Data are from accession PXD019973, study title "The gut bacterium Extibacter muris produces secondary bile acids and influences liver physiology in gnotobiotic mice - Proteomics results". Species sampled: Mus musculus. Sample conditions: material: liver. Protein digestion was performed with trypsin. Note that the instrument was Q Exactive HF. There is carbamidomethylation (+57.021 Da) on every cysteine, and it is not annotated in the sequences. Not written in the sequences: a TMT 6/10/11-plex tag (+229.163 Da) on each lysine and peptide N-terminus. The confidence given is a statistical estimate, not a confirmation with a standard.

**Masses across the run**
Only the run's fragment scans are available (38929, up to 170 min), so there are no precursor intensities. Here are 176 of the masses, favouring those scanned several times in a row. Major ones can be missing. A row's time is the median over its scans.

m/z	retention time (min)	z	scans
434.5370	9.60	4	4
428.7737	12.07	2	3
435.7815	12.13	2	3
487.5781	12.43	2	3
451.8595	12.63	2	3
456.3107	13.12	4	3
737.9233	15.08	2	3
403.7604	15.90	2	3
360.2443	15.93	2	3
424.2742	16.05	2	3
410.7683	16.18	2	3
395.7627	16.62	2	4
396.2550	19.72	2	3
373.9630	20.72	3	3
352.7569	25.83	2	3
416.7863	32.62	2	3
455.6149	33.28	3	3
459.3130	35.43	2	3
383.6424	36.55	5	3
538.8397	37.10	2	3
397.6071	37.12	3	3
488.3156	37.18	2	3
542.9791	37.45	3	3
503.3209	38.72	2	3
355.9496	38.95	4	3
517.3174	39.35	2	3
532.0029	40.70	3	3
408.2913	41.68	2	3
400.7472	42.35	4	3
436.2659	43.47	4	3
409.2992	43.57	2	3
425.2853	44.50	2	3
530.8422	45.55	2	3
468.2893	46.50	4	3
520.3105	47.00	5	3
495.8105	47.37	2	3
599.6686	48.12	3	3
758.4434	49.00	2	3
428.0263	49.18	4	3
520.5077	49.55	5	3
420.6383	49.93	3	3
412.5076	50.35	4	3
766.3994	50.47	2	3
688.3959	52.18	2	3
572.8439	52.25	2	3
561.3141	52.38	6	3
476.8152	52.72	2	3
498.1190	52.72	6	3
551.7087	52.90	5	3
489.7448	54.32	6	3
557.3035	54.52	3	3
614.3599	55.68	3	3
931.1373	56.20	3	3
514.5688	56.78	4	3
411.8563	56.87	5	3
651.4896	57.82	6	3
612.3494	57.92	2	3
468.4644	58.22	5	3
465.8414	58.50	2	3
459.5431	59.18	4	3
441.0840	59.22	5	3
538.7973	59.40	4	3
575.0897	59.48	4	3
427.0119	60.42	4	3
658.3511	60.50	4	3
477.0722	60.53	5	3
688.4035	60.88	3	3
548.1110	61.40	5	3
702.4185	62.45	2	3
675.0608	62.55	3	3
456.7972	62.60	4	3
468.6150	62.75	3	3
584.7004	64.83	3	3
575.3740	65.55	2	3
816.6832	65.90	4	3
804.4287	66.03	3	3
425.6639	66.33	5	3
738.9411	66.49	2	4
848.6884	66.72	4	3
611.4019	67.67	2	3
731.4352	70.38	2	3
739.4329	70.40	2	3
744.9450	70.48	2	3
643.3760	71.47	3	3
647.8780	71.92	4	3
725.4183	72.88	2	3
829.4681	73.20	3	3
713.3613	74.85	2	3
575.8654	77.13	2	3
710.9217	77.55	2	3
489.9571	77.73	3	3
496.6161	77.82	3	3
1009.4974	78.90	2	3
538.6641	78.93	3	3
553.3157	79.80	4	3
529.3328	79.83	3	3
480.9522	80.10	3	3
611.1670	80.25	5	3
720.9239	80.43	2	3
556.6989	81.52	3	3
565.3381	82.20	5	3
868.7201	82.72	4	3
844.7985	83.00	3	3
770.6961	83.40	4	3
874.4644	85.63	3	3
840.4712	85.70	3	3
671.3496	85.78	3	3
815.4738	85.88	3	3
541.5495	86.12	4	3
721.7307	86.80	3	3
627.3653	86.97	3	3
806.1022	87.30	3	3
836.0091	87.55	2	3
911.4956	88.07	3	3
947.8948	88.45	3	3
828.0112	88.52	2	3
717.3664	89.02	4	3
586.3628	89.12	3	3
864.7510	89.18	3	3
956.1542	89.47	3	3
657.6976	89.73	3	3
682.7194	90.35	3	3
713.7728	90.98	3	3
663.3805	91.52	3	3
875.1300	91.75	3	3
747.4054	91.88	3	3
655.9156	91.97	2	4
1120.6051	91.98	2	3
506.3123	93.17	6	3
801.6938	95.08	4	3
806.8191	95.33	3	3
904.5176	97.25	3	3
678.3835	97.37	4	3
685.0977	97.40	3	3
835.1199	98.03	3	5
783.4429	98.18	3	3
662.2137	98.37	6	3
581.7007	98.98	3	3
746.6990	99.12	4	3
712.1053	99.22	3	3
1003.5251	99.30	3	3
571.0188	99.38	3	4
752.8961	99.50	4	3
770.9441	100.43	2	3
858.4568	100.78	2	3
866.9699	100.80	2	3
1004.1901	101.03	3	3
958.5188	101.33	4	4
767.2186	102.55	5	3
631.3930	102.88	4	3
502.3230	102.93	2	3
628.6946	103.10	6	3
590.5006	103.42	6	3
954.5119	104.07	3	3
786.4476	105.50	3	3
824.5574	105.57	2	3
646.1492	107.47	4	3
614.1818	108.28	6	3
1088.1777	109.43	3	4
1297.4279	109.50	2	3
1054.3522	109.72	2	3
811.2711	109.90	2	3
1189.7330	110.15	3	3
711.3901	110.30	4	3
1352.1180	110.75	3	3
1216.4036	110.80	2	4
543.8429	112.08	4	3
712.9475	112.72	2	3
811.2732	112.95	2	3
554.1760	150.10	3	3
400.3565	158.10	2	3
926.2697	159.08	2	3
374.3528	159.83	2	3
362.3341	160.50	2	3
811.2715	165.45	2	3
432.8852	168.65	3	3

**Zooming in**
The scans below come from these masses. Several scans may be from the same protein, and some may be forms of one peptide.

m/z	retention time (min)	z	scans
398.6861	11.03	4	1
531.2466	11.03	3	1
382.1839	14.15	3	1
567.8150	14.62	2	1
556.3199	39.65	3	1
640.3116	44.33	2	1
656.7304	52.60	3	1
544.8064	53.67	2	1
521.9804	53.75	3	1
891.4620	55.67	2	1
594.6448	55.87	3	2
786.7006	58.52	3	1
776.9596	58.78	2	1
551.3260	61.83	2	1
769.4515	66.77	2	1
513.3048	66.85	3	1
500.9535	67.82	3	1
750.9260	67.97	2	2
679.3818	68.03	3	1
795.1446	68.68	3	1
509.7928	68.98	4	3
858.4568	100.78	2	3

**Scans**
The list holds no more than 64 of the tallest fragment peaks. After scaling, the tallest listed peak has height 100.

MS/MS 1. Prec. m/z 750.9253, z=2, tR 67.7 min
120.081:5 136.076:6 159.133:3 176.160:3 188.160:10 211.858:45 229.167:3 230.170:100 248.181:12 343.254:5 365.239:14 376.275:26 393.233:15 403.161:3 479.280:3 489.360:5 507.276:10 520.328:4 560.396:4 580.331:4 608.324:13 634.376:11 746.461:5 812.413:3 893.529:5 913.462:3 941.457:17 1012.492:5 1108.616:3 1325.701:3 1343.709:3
Sequence: YNTFGEALK
Certainty: 99%
Next best: none found
From: Carbonic anhydrase 3 (Ca3, P16015)
Ion assignments:
- intact tag, 230.17
- y1, 376.28
- b6, 941.46
- b1, 393.23
- a1, 365.24
- b3, 608.32
- b2, 507.28
- Y immonium, 136.08
- y5, 746.46
- F immonium, 120.08
- y2, 489.36
- b7, 1012.49
- y6, 893.53
- y3, 560.40
- a3, 580.33
- b5, 812.41
- a6, 913.46
- y8, 1108.62
- a2, 479.28

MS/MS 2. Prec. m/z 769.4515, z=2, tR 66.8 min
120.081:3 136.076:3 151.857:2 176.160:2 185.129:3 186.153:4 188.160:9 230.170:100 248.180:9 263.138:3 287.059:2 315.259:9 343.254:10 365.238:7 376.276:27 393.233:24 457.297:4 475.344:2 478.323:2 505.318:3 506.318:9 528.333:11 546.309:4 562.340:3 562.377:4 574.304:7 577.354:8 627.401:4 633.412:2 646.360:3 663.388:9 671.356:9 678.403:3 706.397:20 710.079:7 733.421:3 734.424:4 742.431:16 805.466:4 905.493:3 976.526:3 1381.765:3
Sequence: INAVDYASVK
Certainty: 99%
Next best: none found
From: Putative protein-lysine deacylase ABHD14B (Abhd14b, Q8VCR7)
Ion assignments:
- intact tag, 230.17
- y1, 376.28
- b5, 742.43
- b3, 528.33
- b1, 343.25
- a1, 315.26
- y3, 562.38
- b2, 457.30
- b4, 627.40
- Y immonium, 136.08
- b6, 905.49
- b7, 976.53
- y4, 633.41
- y2, 475.34

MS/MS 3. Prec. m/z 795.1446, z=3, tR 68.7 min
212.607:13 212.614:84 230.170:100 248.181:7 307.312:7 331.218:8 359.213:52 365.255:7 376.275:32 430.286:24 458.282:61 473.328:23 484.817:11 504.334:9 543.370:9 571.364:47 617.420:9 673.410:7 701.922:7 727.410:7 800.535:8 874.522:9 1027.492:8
Sequence: EVLPALEGNKEQIQK
Certainty: 99%
Next best: none found
From: Prefoldin subunit 2 (Pfdn2, O70591)
Ion assignments:
- intact tag, 230.17
- b2, 458.28
- b1, 359.21
- b3, 571.36
- y1, 376.28
- a2, 430.29
- y2, 504.33
- y5, 874.52
- a3, 543.37
- y3, 617.42
- a1, 331.22
- y7++, 673.41
- y8++, 701.92

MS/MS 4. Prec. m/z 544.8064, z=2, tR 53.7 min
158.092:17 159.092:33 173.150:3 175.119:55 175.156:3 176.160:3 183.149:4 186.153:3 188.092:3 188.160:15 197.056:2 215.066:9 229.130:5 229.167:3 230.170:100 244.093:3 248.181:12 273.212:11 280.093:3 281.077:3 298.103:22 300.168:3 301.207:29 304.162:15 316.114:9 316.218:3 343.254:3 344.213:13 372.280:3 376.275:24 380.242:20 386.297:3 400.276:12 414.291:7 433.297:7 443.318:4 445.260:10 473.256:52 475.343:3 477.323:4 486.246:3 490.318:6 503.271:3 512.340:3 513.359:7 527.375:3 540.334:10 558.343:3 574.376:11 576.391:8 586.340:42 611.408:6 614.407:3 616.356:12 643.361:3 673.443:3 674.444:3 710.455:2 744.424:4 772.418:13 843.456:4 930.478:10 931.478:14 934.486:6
Sequence: NELWAAR
Certainty: 99%
Next best: none found
From: Probable D-lactate dehydrogenase, mitochondrial (Ldhd, Q7TNG8)
Ion assignments:
- intact tag, 230.17
- y1, 175.12
- b2, 473.26
- b3, 586.34
- W immonium, 159.09
- y1-NH3, 158.09
- b1, 344.21
- b4, 772.42
- y5, 616.36
- a2, 445.26
- y2-NH3, 229.13
- a4, 744.42
- b5, 843.46
- y3-NH3, 300.17
- a3, 558.34
- y4-NH3, 486.25
- a1, 316.22
- y4, 503.27

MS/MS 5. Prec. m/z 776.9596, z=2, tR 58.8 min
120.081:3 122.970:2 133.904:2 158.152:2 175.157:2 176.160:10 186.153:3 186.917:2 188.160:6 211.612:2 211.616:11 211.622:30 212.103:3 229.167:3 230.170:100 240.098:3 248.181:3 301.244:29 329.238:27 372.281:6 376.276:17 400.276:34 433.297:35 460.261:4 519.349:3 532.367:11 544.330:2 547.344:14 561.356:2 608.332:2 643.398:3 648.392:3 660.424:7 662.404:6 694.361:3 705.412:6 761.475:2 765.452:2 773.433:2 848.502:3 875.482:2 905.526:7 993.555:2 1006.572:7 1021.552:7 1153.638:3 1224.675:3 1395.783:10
Sequence: VAFTGSTQVGK
Certainty: 99%
Next best: none found
From: Aldehyde dehydrogenase 1A1 (Aldh1a1, P24549)
Ion assignments:
- intact tag, 230.17
- y2, 433.30
- b2, 400.28
- a1, 301.24
- b1, 329.24
- y1, 376.28
- b3, 547.34
- y3, 532.37
- y4, 660.42
- y8, 1006.57
- b8, 1021.55
- y7, 905.53
- a2, 372.28
- b5, 705.41
- b4, 648.39
- y10, 1224.68
- y4-NH3, 643.40
- y6, 848.50
- F immonium, 120.08
- a3, 519.35
- y9, 1153.64
- a8, 993.56
- b7-H2O, 875.48
- y5, 761.48

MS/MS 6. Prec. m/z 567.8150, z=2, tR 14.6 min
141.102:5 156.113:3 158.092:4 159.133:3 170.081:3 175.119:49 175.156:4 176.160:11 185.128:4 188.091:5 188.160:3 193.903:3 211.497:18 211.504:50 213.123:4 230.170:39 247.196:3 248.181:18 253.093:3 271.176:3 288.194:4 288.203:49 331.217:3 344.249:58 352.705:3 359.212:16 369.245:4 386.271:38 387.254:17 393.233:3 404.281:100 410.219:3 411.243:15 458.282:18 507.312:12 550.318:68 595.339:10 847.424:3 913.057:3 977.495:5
Sequence: EVHHDIR
Certainty: 95%
Next best: none found
From: Coxsackievirus and adenovirus receptor homolog (Cxadr, P97792)
Ion assignments:
- y2, 288.20
- y1, 175.12
- intact tag, 230.17
- b2, 458.28
- b1, 359.21
- b3, 595.34
- y1-NH3, 158.09
- b5, 847.42
- a1, 331.22
- y2-NH3, 271.18

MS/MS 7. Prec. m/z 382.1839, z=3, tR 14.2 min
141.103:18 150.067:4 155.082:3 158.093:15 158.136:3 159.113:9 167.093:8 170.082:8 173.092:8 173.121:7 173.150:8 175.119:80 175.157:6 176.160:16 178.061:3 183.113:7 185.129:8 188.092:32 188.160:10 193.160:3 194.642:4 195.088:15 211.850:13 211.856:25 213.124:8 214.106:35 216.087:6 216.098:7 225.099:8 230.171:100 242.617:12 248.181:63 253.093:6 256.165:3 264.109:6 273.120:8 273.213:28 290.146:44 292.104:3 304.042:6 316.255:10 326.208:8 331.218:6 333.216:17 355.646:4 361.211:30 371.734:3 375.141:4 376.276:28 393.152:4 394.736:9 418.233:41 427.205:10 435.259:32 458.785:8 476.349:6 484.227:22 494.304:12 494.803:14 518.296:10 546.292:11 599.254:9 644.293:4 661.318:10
Sequence: MGQDGHDR
Certainty: 99%
Next best: none found
From: Methylmalonyl-CoA mutase, mitochondrial (Mmut, P16332)
Ion assignments:
- intact tag, 230.17
- y1, 175.12
- y2, 290.15
- b2, 418.23
- y3++, 214.11
- b1, 361.21
- y4, 484.23
- a1, 333.22
- y1-NH3, 158.09
- y4++, 242.62
- b3, 546.29
- a3, 518.30
- b4, 661.32
- y3, 427.21
- y5, 599.25
- y2-NH3, 273.12
- b4-NH3, 644.29
- y6-NH3++, 355.65

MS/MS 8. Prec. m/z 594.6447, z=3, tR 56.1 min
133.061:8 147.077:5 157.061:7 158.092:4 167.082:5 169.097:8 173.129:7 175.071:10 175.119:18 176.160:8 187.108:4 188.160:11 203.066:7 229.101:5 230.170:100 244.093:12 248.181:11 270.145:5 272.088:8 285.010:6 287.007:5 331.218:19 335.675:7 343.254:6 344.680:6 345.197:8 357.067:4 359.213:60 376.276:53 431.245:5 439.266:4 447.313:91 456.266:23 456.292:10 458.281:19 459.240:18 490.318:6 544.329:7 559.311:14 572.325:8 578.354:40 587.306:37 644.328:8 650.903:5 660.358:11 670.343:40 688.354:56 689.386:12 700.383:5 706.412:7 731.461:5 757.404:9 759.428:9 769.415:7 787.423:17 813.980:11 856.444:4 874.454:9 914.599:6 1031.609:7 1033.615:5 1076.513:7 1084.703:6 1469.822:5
Sequence: EPMTVSSDQMAK
Certainty: 99%
Next best: none found
From: Carbonic anhydrase 3 (Ca3, P16015)
Ion assignments:
- intact tag, 230.17
- y2, 447.31
- b1, 359.21
- b4, 688.35
- y1, 376.28
- y3, 578.35
- b4-H2O, 670.34
- b3, 587.31
- b2, 456.27
- a1, 331.22
- b5, 787.42
- a3, 559.31
- int DQ, 244.09
- y4-NH3, 689.39
- a4, 660.36
- int SS, 175.07
- a5, 759.43
- b6, 874.45
- int VS-H2O, 169.10
- y4-NH3++, 345.20
- int SD, 203.07
- b5-H2O, 769.42
- int SS-H2O, 157.06
- y4, 706.41
- b8, 1076.51
- int SS-CO, 147.08
- int PM, 229.10
- int VS, 187.11
- b6-H2O, 856.44

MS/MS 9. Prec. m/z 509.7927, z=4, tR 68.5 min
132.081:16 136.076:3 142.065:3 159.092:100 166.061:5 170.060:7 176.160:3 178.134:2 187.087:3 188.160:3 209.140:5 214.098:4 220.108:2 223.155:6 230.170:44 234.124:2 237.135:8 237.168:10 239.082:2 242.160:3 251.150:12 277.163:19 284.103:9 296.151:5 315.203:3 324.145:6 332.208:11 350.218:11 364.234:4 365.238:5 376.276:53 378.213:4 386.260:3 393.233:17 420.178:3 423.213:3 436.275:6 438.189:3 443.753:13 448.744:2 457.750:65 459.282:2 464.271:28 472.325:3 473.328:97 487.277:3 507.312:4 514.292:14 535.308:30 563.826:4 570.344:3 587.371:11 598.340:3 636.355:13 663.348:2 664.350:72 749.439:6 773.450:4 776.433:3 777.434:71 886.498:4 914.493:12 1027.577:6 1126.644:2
Sequence: YAAELHLVHWNPK
Certainty: 99%
Next best: none found
From: Carbonic anhydrase 3 (Ca3, P16015)
Ion assignments:
- W immonium, 159.09
- y2, 473.33
- b4, 664.35
- b5, 777.43
- b6++, 457.75
- y1, 376.28
- intact tag, 230.17
- b3, 535.31
- b2, 464.27
- b1, 393.23
- b7++, 514.29
- a4, 636.36
- int LH, 251.15
- b6, 914.49
- int HLV, 350.22
- y3, 587.37
- y2++, 237.17
- int VH, 237.14
- int LH-CO, 223.16
- int HW, 324.15
- b7, 1027.58
- a2, 436.28
- a5, 749.44
- a1, 365.24
- int HW-CO, 296.15
- int VH-CO, 209.14
- int LHL, 364.23
- a3, 507.31
- b8++, 563.83
- a6, 886.50
- y4, 773.45
- Y immonium, 136.08
- int VHW, 423.21
- int HWN, 438.19
- int HLVH, 487.28
- y3-NH3, 570.34
- b8, 1126.64
- b6-H2O++, 448.74

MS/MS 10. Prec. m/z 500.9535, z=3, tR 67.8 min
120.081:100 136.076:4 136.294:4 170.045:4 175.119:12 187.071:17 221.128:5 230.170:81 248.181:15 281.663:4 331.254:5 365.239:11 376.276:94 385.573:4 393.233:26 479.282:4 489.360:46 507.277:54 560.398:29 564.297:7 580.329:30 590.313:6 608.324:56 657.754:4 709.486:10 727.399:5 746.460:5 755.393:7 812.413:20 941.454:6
The same neutral mass as scan 1, in a different charge state and at about the same time. Shared peaks include that scan's b2, b3, b5, b6, y1, y2, y3 and y5.
Sequence: YNTFGEALK
Certainty: 99%
Next best: none found
From: Carbonic anhydrase 3 (Ca3, P16015)
Ion assignments:
- F immonium, 120.08
- y1, 376.28
- intact tag, 230.17
- b3, 608.32
- b2, 507.28
- y2, 489.36
- a3, 580.33
- y3, 560.40
- b1, 393.23
- b5, 812.41
- int GE, 187.07
- a1, 365.24
- b4, 755.39
- b3-H2O, 590.31
- b6, 941.45
- y5, 746.46
- a4, 727.40
- Y immonium, 136.08
- a2, 479.28

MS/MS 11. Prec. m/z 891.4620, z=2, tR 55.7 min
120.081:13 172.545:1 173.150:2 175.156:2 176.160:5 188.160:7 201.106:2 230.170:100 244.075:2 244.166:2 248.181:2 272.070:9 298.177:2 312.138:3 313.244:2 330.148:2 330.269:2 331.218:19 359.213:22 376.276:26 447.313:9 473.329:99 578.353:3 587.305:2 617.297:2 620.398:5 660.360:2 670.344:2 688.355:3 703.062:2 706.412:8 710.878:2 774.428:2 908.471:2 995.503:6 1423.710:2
The same neutral mass as scan 8, at another charge and at about the same time. Shared peaks include that scan's b1, b3, b4, y1, y2, y3 and y4.
Sequence: EPMTVSSDQMAK
Certainty: 99%
Next best: none found
From: Carbonic anhydrase 3 (Ca3, P16015)
Ion assignments:
- intact tag, 230.17
- y1, 376.28
- b1, 359.21
- a1, 331.22
- y2, 447.31
- y4, 706.41
- y7, 995.50
- int PMT-H2O, 312.14
- b4, 688.36
- y3, 578.35
- y11, 1423.71
- b3, 587.31
- int PMT, 330.15
- b4-H2O, 670.34
- a4, 660.36
- y6, 908.47

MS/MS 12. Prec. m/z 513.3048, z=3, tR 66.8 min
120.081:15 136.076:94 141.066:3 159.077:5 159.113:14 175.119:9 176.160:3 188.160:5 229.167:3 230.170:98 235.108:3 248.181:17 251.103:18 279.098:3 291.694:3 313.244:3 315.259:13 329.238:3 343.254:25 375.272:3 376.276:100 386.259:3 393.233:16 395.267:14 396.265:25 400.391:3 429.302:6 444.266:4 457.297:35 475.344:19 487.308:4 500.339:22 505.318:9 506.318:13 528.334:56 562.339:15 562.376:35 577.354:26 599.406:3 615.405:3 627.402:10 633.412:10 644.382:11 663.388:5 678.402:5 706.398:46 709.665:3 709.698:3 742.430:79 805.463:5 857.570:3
The same neutral mass as scan 2, in a different charge state and at about the same time. The peaks in common include scan 2's b2, b3, b4, b5, y1, y2, y3 and y4.
Sequence: INAVDYASVK
Certainty: 99%
Next best: none found
From: Putative protein-lysine deacylase ABHD14B (Abhd14b, Q8VCR7)
Ion assignments:
- y1, 376.28
- intact tag, 230.17
- Y immonium, 136.08
- b5, 742.43
- b3, 528.33
- b2, 457.30
- y3, 562.38
- b1, 343.25
- a3, 500.34
- y2, 475.34
- int DY-CO, 251.10
- a1, 315.26
- b4, 627.40
- y4, 633.41
- a2, 429.30
- int AS, 159.08
- a4, 599.41
- int DY, 279.10
- int YA, 235.11
- y4-H2O, 615.41
- int AS-H2O, 141.07

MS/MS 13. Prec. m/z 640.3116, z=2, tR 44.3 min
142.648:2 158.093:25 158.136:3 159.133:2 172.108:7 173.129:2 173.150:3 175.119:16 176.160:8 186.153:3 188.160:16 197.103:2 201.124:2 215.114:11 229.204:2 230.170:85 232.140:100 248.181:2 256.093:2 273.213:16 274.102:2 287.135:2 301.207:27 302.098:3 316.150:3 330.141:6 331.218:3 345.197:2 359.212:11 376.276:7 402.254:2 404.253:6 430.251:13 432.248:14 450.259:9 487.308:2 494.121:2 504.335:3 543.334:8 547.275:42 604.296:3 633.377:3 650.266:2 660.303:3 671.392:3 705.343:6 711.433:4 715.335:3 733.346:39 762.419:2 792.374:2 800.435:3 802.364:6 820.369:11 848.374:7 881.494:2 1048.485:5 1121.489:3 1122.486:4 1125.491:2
Sequence: MEGGEVTDGR
Certainty: 45%
Next best: MEGGEVTGDR, 30%
Ion assignments for the leading candidate:
- y2, 232.14
- intact tag, 230.17
- b3, 547.28
- b5, 733.35
- y1-NH3, 158.09
- y1, 175.12
- y2-NH3, 215.11
- a5, 705.34
- y3-NH3, 330.14
- b8, 1048.49
- b4, 604.30
- b5-H2O, 715.34
- int VTD, 316.15
- int VT, 201.12
- int VT-CO, 173.13
- int TDG, 274.10
- int TDG-H2O, 256.09
Further peaks fit a co-eluting peptide: EALQEKEEQK (3+, m/z 640.37): y1 376.28, b2 430.25, y2 504.34, b3 543.33, y3 633.38, b4 671.39, y4 762.42, b5 800.44

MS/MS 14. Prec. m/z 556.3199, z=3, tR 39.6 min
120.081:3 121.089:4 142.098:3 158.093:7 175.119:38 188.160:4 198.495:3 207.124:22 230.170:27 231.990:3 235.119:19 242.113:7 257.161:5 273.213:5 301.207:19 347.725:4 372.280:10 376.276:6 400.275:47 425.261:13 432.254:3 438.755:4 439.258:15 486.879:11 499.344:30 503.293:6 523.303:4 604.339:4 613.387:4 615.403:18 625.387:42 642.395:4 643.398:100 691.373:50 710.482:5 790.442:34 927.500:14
Sequence: AVVGSPHVSTASAVR
Certainty: 99%
Next best: none found
From: Probable D-lactate dehydrogenase, mitochondrial (Ldhd, Q7TNG8)
Ion assignments:
- b5, 643.40
- y7, 691.37
- b2, 400.28
- b5-H2O, 625.39
- y1, 175.12
- y8, 790.44
- b3, 499.34
- intact tag, 230.17
- int PH-CO, 207.12
- int PH, 235.12
- b1, 301.21
- a5, 615.40
- b7++, 439.26
- y9, 927.50
- a2, 372.28
- y1-NH3, 158.09
- int GSP, 242.11
- y5, 503.29
- a1, 273.21
- y2-NH3, 257.16
- y6, 604.34
- b9-H2O++, 523.30
- y4, 432.25

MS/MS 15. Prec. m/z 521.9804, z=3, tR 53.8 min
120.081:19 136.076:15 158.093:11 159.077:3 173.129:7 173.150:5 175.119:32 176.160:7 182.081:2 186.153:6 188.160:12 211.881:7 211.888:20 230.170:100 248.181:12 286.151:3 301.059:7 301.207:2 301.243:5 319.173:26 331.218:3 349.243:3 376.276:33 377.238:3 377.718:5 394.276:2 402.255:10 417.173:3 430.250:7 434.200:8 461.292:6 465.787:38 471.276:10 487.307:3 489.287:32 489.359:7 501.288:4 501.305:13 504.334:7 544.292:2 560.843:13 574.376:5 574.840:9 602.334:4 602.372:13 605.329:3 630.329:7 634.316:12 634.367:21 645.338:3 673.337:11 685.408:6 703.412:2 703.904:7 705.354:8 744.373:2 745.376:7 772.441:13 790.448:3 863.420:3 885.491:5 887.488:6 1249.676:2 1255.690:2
Sequence: VKEDAFLQR
Certainty: 98%
Next best: none found
From: Epidermal growth factor receptor (Egfr, Q01279)
Ion assignments:
- intact tag, 230.17
- b4++, 465.79
- y1, 175.12
- y5, 634.37
- F immonium, 120.08
- b5++, 501.31
- y1-NH3, 158.09
- b6++, 574.84
- a1, 301.24
- int KED, 602.33
- y2-NH3, 286.15

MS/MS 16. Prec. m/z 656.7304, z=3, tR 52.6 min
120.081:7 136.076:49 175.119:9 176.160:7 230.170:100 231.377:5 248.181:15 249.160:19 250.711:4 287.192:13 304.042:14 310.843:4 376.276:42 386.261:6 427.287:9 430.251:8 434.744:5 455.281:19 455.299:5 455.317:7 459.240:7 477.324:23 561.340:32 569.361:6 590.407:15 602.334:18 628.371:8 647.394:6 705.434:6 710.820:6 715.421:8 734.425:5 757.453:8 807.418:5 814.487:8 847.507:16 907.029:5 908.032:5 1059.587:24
Sequence: GPAPKPDLSAAEK
Certainty: 99%
Next best: none found
From: CD2-associated protein (Cd2ap, Q9JLQ0)
Ion assignments:
- intact tag, 230.17
- y1, 376.28
- b7++, 561.34
- y8, 1059.59
- b3, 455.28
- y6, 847.51
- b1, 287.19
- a3, 427.29
- y10++, 757.45
- y4, 647.39
- y5, 734.43
- b5++, 455.30

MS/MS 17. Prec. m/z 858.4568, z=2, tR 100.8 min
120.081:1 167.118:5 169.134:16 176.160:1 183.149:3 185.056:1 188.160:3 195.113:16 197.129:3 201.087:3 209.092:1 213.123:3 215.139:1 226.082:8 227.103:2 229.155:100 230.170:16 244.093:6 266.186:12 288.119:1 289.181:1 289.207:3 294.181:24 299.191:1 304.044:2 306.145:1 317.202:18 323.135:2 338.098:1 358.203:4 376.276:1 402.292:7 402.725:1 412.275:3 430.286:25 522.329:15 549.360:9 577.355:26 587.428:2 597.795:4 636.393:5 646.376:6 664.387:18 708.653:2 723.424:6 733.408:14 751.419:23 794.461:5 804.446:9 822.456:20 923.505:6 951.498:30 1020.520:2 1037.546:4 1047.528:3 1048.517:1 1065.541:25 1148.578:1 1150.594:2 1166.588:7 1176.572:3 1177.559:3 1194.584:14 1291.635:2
Sequence: SLFSSAENEPPVPL
Certainty: 99%
Next best: none found
From: Carbonic anhydrase 3 (Ca3, P16015)
Ion assignments:
- y2, 229.16
- b7, 951.50
- b3, 577.36
- b2, 430.29
- b8, 1065.54
- int PPV, 294.18
- b5, 751.42
- b6, 822.46
- b1, 317.20
- b4, 664.39
- int PP, 195.11
- intact tag, 230.17
- int PV-CO, 169.13
- y5, 522.33
- b9, 1194.58
- b5-H2O, 733.41
- a3, 549.36
- b6-H2O, 804.45
- int EN-H2O, 226.08
- a9, 1166.59
- a2, 402.29
- a7, 923.51
- int EN, 244.09
- a5, 723.42
- b4-H2O, 646.38
- int PP-CO, 167.12
- a6, 794.46
- a4, 636.39
- a8, 1037.55
- b2-H2O, 412.28
- b9-H2O, 1176.57
- b8-H2O, 1047.53
- a1, 289.21
- b9-NH3, 1177.56
- int AE, 201.09
- int PV, 197.13
- b10, 1291.64
- int EP, 227.10
- int SAE, 288.12
- F immonium, 120.08
- int EP-H2O, 209.09
- b8-NH3, 1048.52

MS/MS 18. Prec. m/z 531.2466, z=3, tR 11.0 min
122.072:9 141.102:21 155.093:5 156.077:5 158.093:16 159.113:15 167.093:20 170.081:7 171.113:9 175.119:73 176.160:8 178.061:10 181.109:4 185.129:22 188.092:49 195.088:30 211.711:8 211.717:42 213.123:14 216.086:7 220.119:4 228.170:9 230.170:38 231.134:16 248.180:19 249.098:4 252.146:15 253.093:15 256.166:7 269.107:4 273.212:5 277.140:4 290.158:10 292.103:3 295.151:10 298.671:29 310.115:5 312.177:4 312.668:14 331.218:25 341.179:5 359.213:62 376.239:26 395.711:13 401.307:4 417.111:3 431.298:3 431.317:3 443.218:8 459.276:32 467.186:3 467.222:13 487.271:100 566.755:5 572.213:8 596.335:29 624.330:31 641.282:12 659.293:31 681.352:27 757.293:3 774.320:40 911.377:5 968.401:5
Sequence: EQHGHDESMHR
Certainty: 99%
Next best: none found
From: Probable D-lactate dehydrogenase, mitochondrial (Ldhd, Q7TNG8)
Ion assignments:
- b2, 487.27
- y1, 175.12
- b1, 359.21
- y6, 774.32
- intact tag, 230.17
- a2, 459.28
- y5, 659.29
- b3, 624.33
- int HG, 195.09
- a3, 596.34
- b4, 681.35
- a1, 331.22
- int HG-CO, 167.09
- y1-NH3, 158.09
- int HD, 253.09
- b3++, 312.67
- b6++, 467.22
- y5-H2O, 641.28
- y2-NH3, 295.15
- y3, 443.22
- y8, 968.40
- y7, 911.38
- b4++, 341.18
- int GHD, 310.12
- y2, 312.18
- int MH, 269.11
- y6-NH3, 757.29

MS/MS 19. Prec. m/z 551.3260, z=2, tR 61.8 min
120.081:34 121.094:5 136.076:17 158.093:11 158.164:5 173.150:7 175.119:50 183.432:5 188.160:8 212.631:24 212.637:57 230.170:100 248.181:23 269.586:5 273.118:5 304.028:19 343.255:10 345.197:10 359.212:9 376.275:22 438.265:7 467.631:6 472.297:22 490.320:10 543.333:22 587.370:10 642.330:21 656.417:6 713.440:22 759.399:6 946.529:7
Sequence: LEALGVDR
Certainty: 95%
Next best: none found
From: Coiled-coil domain-containing protein 43 (Ccdc43, Q9CR29)
Ion assignments:
- intact tag, 230.17
- y1, 175.12
- b2, 472.30
- b3, 543.33
- b5, 713.44
- y1-NH3, 158.09
- b1, 343.26
- y7, 759.40
- b4, 656.42
- y2-NH3, 273.12

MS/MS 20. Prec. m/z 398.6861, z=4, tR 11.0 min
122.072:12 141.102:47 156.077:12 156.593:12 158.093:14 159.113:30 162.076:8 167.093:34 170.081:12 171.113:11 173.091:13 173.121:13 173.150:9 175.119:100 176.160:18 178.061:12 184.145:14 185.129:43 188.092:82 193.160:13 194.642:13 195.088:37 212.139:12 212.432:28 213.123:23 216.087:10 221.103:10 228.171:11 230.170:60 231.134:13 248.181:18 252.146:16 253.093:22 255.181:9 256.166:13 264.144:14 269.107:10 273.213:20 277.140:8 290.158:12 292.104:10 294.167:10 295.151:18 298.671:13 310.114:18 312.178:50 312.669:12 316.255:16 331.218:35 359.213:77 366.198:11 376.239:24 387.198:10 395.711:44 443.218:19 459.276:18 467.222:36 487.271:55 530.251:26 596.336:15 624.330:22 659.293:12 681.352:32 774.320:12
The same neutral mass as scan 18, at another charge and at about the same time. The peaks in common include scan 18's b3++, b4, b6++, y1, y2, y3, y5 and y6.
Sequence: EQHGHDESMHR
Certainty: 99%
Next best: none found
From: Probable D-lactate dehydrogenase, mitochondrial (Ldhd, Q7TNG8)
Ion assignments:
- y1, 175.12
- b1, 359.21
- intact tag, 230.17
- b2, 487.27
- y2, 312.18
- b6++, 467.22
- a1, 331.22
- b4, 681.35
- y4, 530.25
- b3, 624.33
- y3, 443.22
- y2-NH3, 295.15
- a2, 459.28
- int GHD, 310.11
- a3, 596.34
- y1-NH3, 158.09
- y2++, 156.59
- b3++, 312.67
- y5, 659.29
- y6, 774.32
- y2-H2O, 294.17

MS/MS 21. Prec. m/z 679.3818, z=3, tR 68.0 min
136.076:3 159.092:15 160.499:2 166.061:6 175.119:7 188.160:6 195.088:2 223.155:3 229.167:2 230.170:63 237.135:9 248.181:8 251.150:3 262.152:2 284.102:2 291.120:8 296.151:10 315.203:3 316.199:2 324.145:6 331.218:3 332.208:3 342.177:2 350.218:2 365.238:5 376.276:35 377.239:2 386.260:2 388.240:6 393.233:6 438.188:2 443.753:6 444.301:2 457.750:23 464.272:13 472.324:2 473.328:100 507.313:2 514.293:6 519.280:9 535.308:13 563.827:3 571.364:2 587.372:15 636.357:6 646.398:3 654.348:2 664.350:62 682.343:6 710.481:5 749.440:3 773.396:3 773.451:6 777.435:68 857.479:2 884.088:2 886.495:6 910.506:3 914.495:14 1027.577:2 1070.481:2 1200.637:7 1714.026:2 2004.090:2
Same neutral mass as scan 9, in a different charge state and at about the same time. Shared peaks include scan 9's b6++, b7, b7++, b8++, y1, y2, y3 and y4.
Sequence: YAAELHLVHWNPK
Certainty: 90%
Next best: none found
From: Carbonic anhydrase 3 (Ca3, P16015)
Ion assignments:
- y2, 473.33
- b5, 777.44
- intact tag, 230.17
- b4, 664.35
- y1, 376.28
- b6++, 457.75
- y3, 587.37
- W immonium, 159.09
- b6, 914.50
- b3, 535.31
- b2, 464.27
- int HW-CO, 296.15
- int VH, 237.14
- a6, 886.50
- b1, 393.23
- b7++, 514.29
- int HW, 324.15
- a4, 636.36
- y4, 773.45
- a1, 365.24
- Y immonium, 136.08
- a5, 749.44
- int LH-CO, 223.16
- y5, 910.51
- b8++, 563.83
- int LH, 251.15
- b7, 1027.58
- int HLV, 350.22
- int HWN, 438.19
- a3, 507.31

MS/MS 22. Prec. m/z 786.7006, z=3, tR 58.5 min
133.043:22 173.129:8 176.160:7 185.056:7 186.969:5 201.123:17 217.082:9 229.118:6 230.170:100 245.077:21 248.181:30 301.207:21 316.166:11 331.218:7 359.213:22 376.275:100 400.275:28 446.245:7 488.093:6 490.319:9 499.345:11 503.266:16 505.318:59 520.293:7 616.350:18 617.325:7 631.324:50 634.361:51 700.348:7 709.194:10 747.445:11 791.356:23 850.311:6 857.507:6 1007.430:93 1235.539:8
Sequence: ESGQCTDIDECSLEEK
Certainty: 99%
Next best: none found
From: Protein disulfide isomerase Creld2 (Creld2, Q9CYA0)
Ion assignments:
- intact tag, 230.17
- y1, 376.28
- b7, 1007.43
- y2, 505.32
- y3, 634.36
- b4, 631.32
- b5, 791.36
- C(cam) immonium, 133.04
- b1, 359.21
- int DE, 245.08
- y3-H2O, 616.35
- int SL, 201.12
- b3, 503.27
- y4, 747.45
- int TD, 217.08
- b9, 1235.54
- int SL-CO, 173.13
- b2, 446.25
- a1, 331.22
- int DI, 229.12

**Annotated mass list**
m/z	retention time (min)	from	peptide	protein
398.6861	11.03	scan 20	EQHGHDESMHR	Ldhd
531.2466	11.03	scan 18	EQHGHDESMHR	Ldhd
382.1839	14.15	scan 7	MGQDGHDR	Mmut
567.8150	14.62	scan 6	EVHHDIR	Cxadr
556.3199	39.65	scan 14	AVVGSPHVSTASAVR	Ldhd
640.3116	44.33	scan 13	MEGGEVTDGR (only a guess)	-
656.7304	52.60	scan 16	GPAPKPDLSAAEK	Cd2ap
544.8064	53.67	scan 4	NELWAAR	Ldhd
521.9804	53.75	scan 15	VKEDAFLQR	Egfr
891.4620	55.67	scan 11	EPMTVSSDQMAK	Ca3
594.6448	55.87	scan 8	EPMTVSSDQMAK	Ca3
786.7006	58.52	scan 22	ESGQCTDIDECSLEEK	Creld2
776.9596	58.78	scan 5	VAFTGSTQVGK	Aldh1a1
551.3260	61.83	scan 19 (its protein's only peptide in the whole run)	LEALGVDR	Ccdc43 (rests on one peptide)
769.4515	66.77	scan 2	INAVDYASVK	Abhd14b
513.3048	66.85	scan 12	INAVDYASVK	Abhd14b
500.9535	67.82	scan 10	YNTFGEALK	Ca3
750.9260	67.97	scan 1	YNTFGEALK	Ca3
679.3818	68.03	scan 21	YAAELHLVHWNPK	Ca3
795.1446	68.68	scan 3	EVLPALEGNKEQIQK	Pfdn2
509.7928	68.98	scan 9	YAAELHLVHWNPK	Ca3
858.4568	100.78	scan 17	SLFSSAENEPPVPL	Ca3

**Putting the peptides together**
- Scans 1, 8, 9, 10, 11, 17 and 21: 4 peptides of Carbonic anhydrase 3 (Ca3, P16015). These scans cover residues 114-135, 213-224 and 227-240 of its 260 residues.
- Scans 4, 14, 18 and 20: 3 peptides of Probable D-lactate dehydrogenase, mitochondrial (Ldhd, Q7TNG8). These scans cover residues 37-62 and 341-347 of its 484 residues.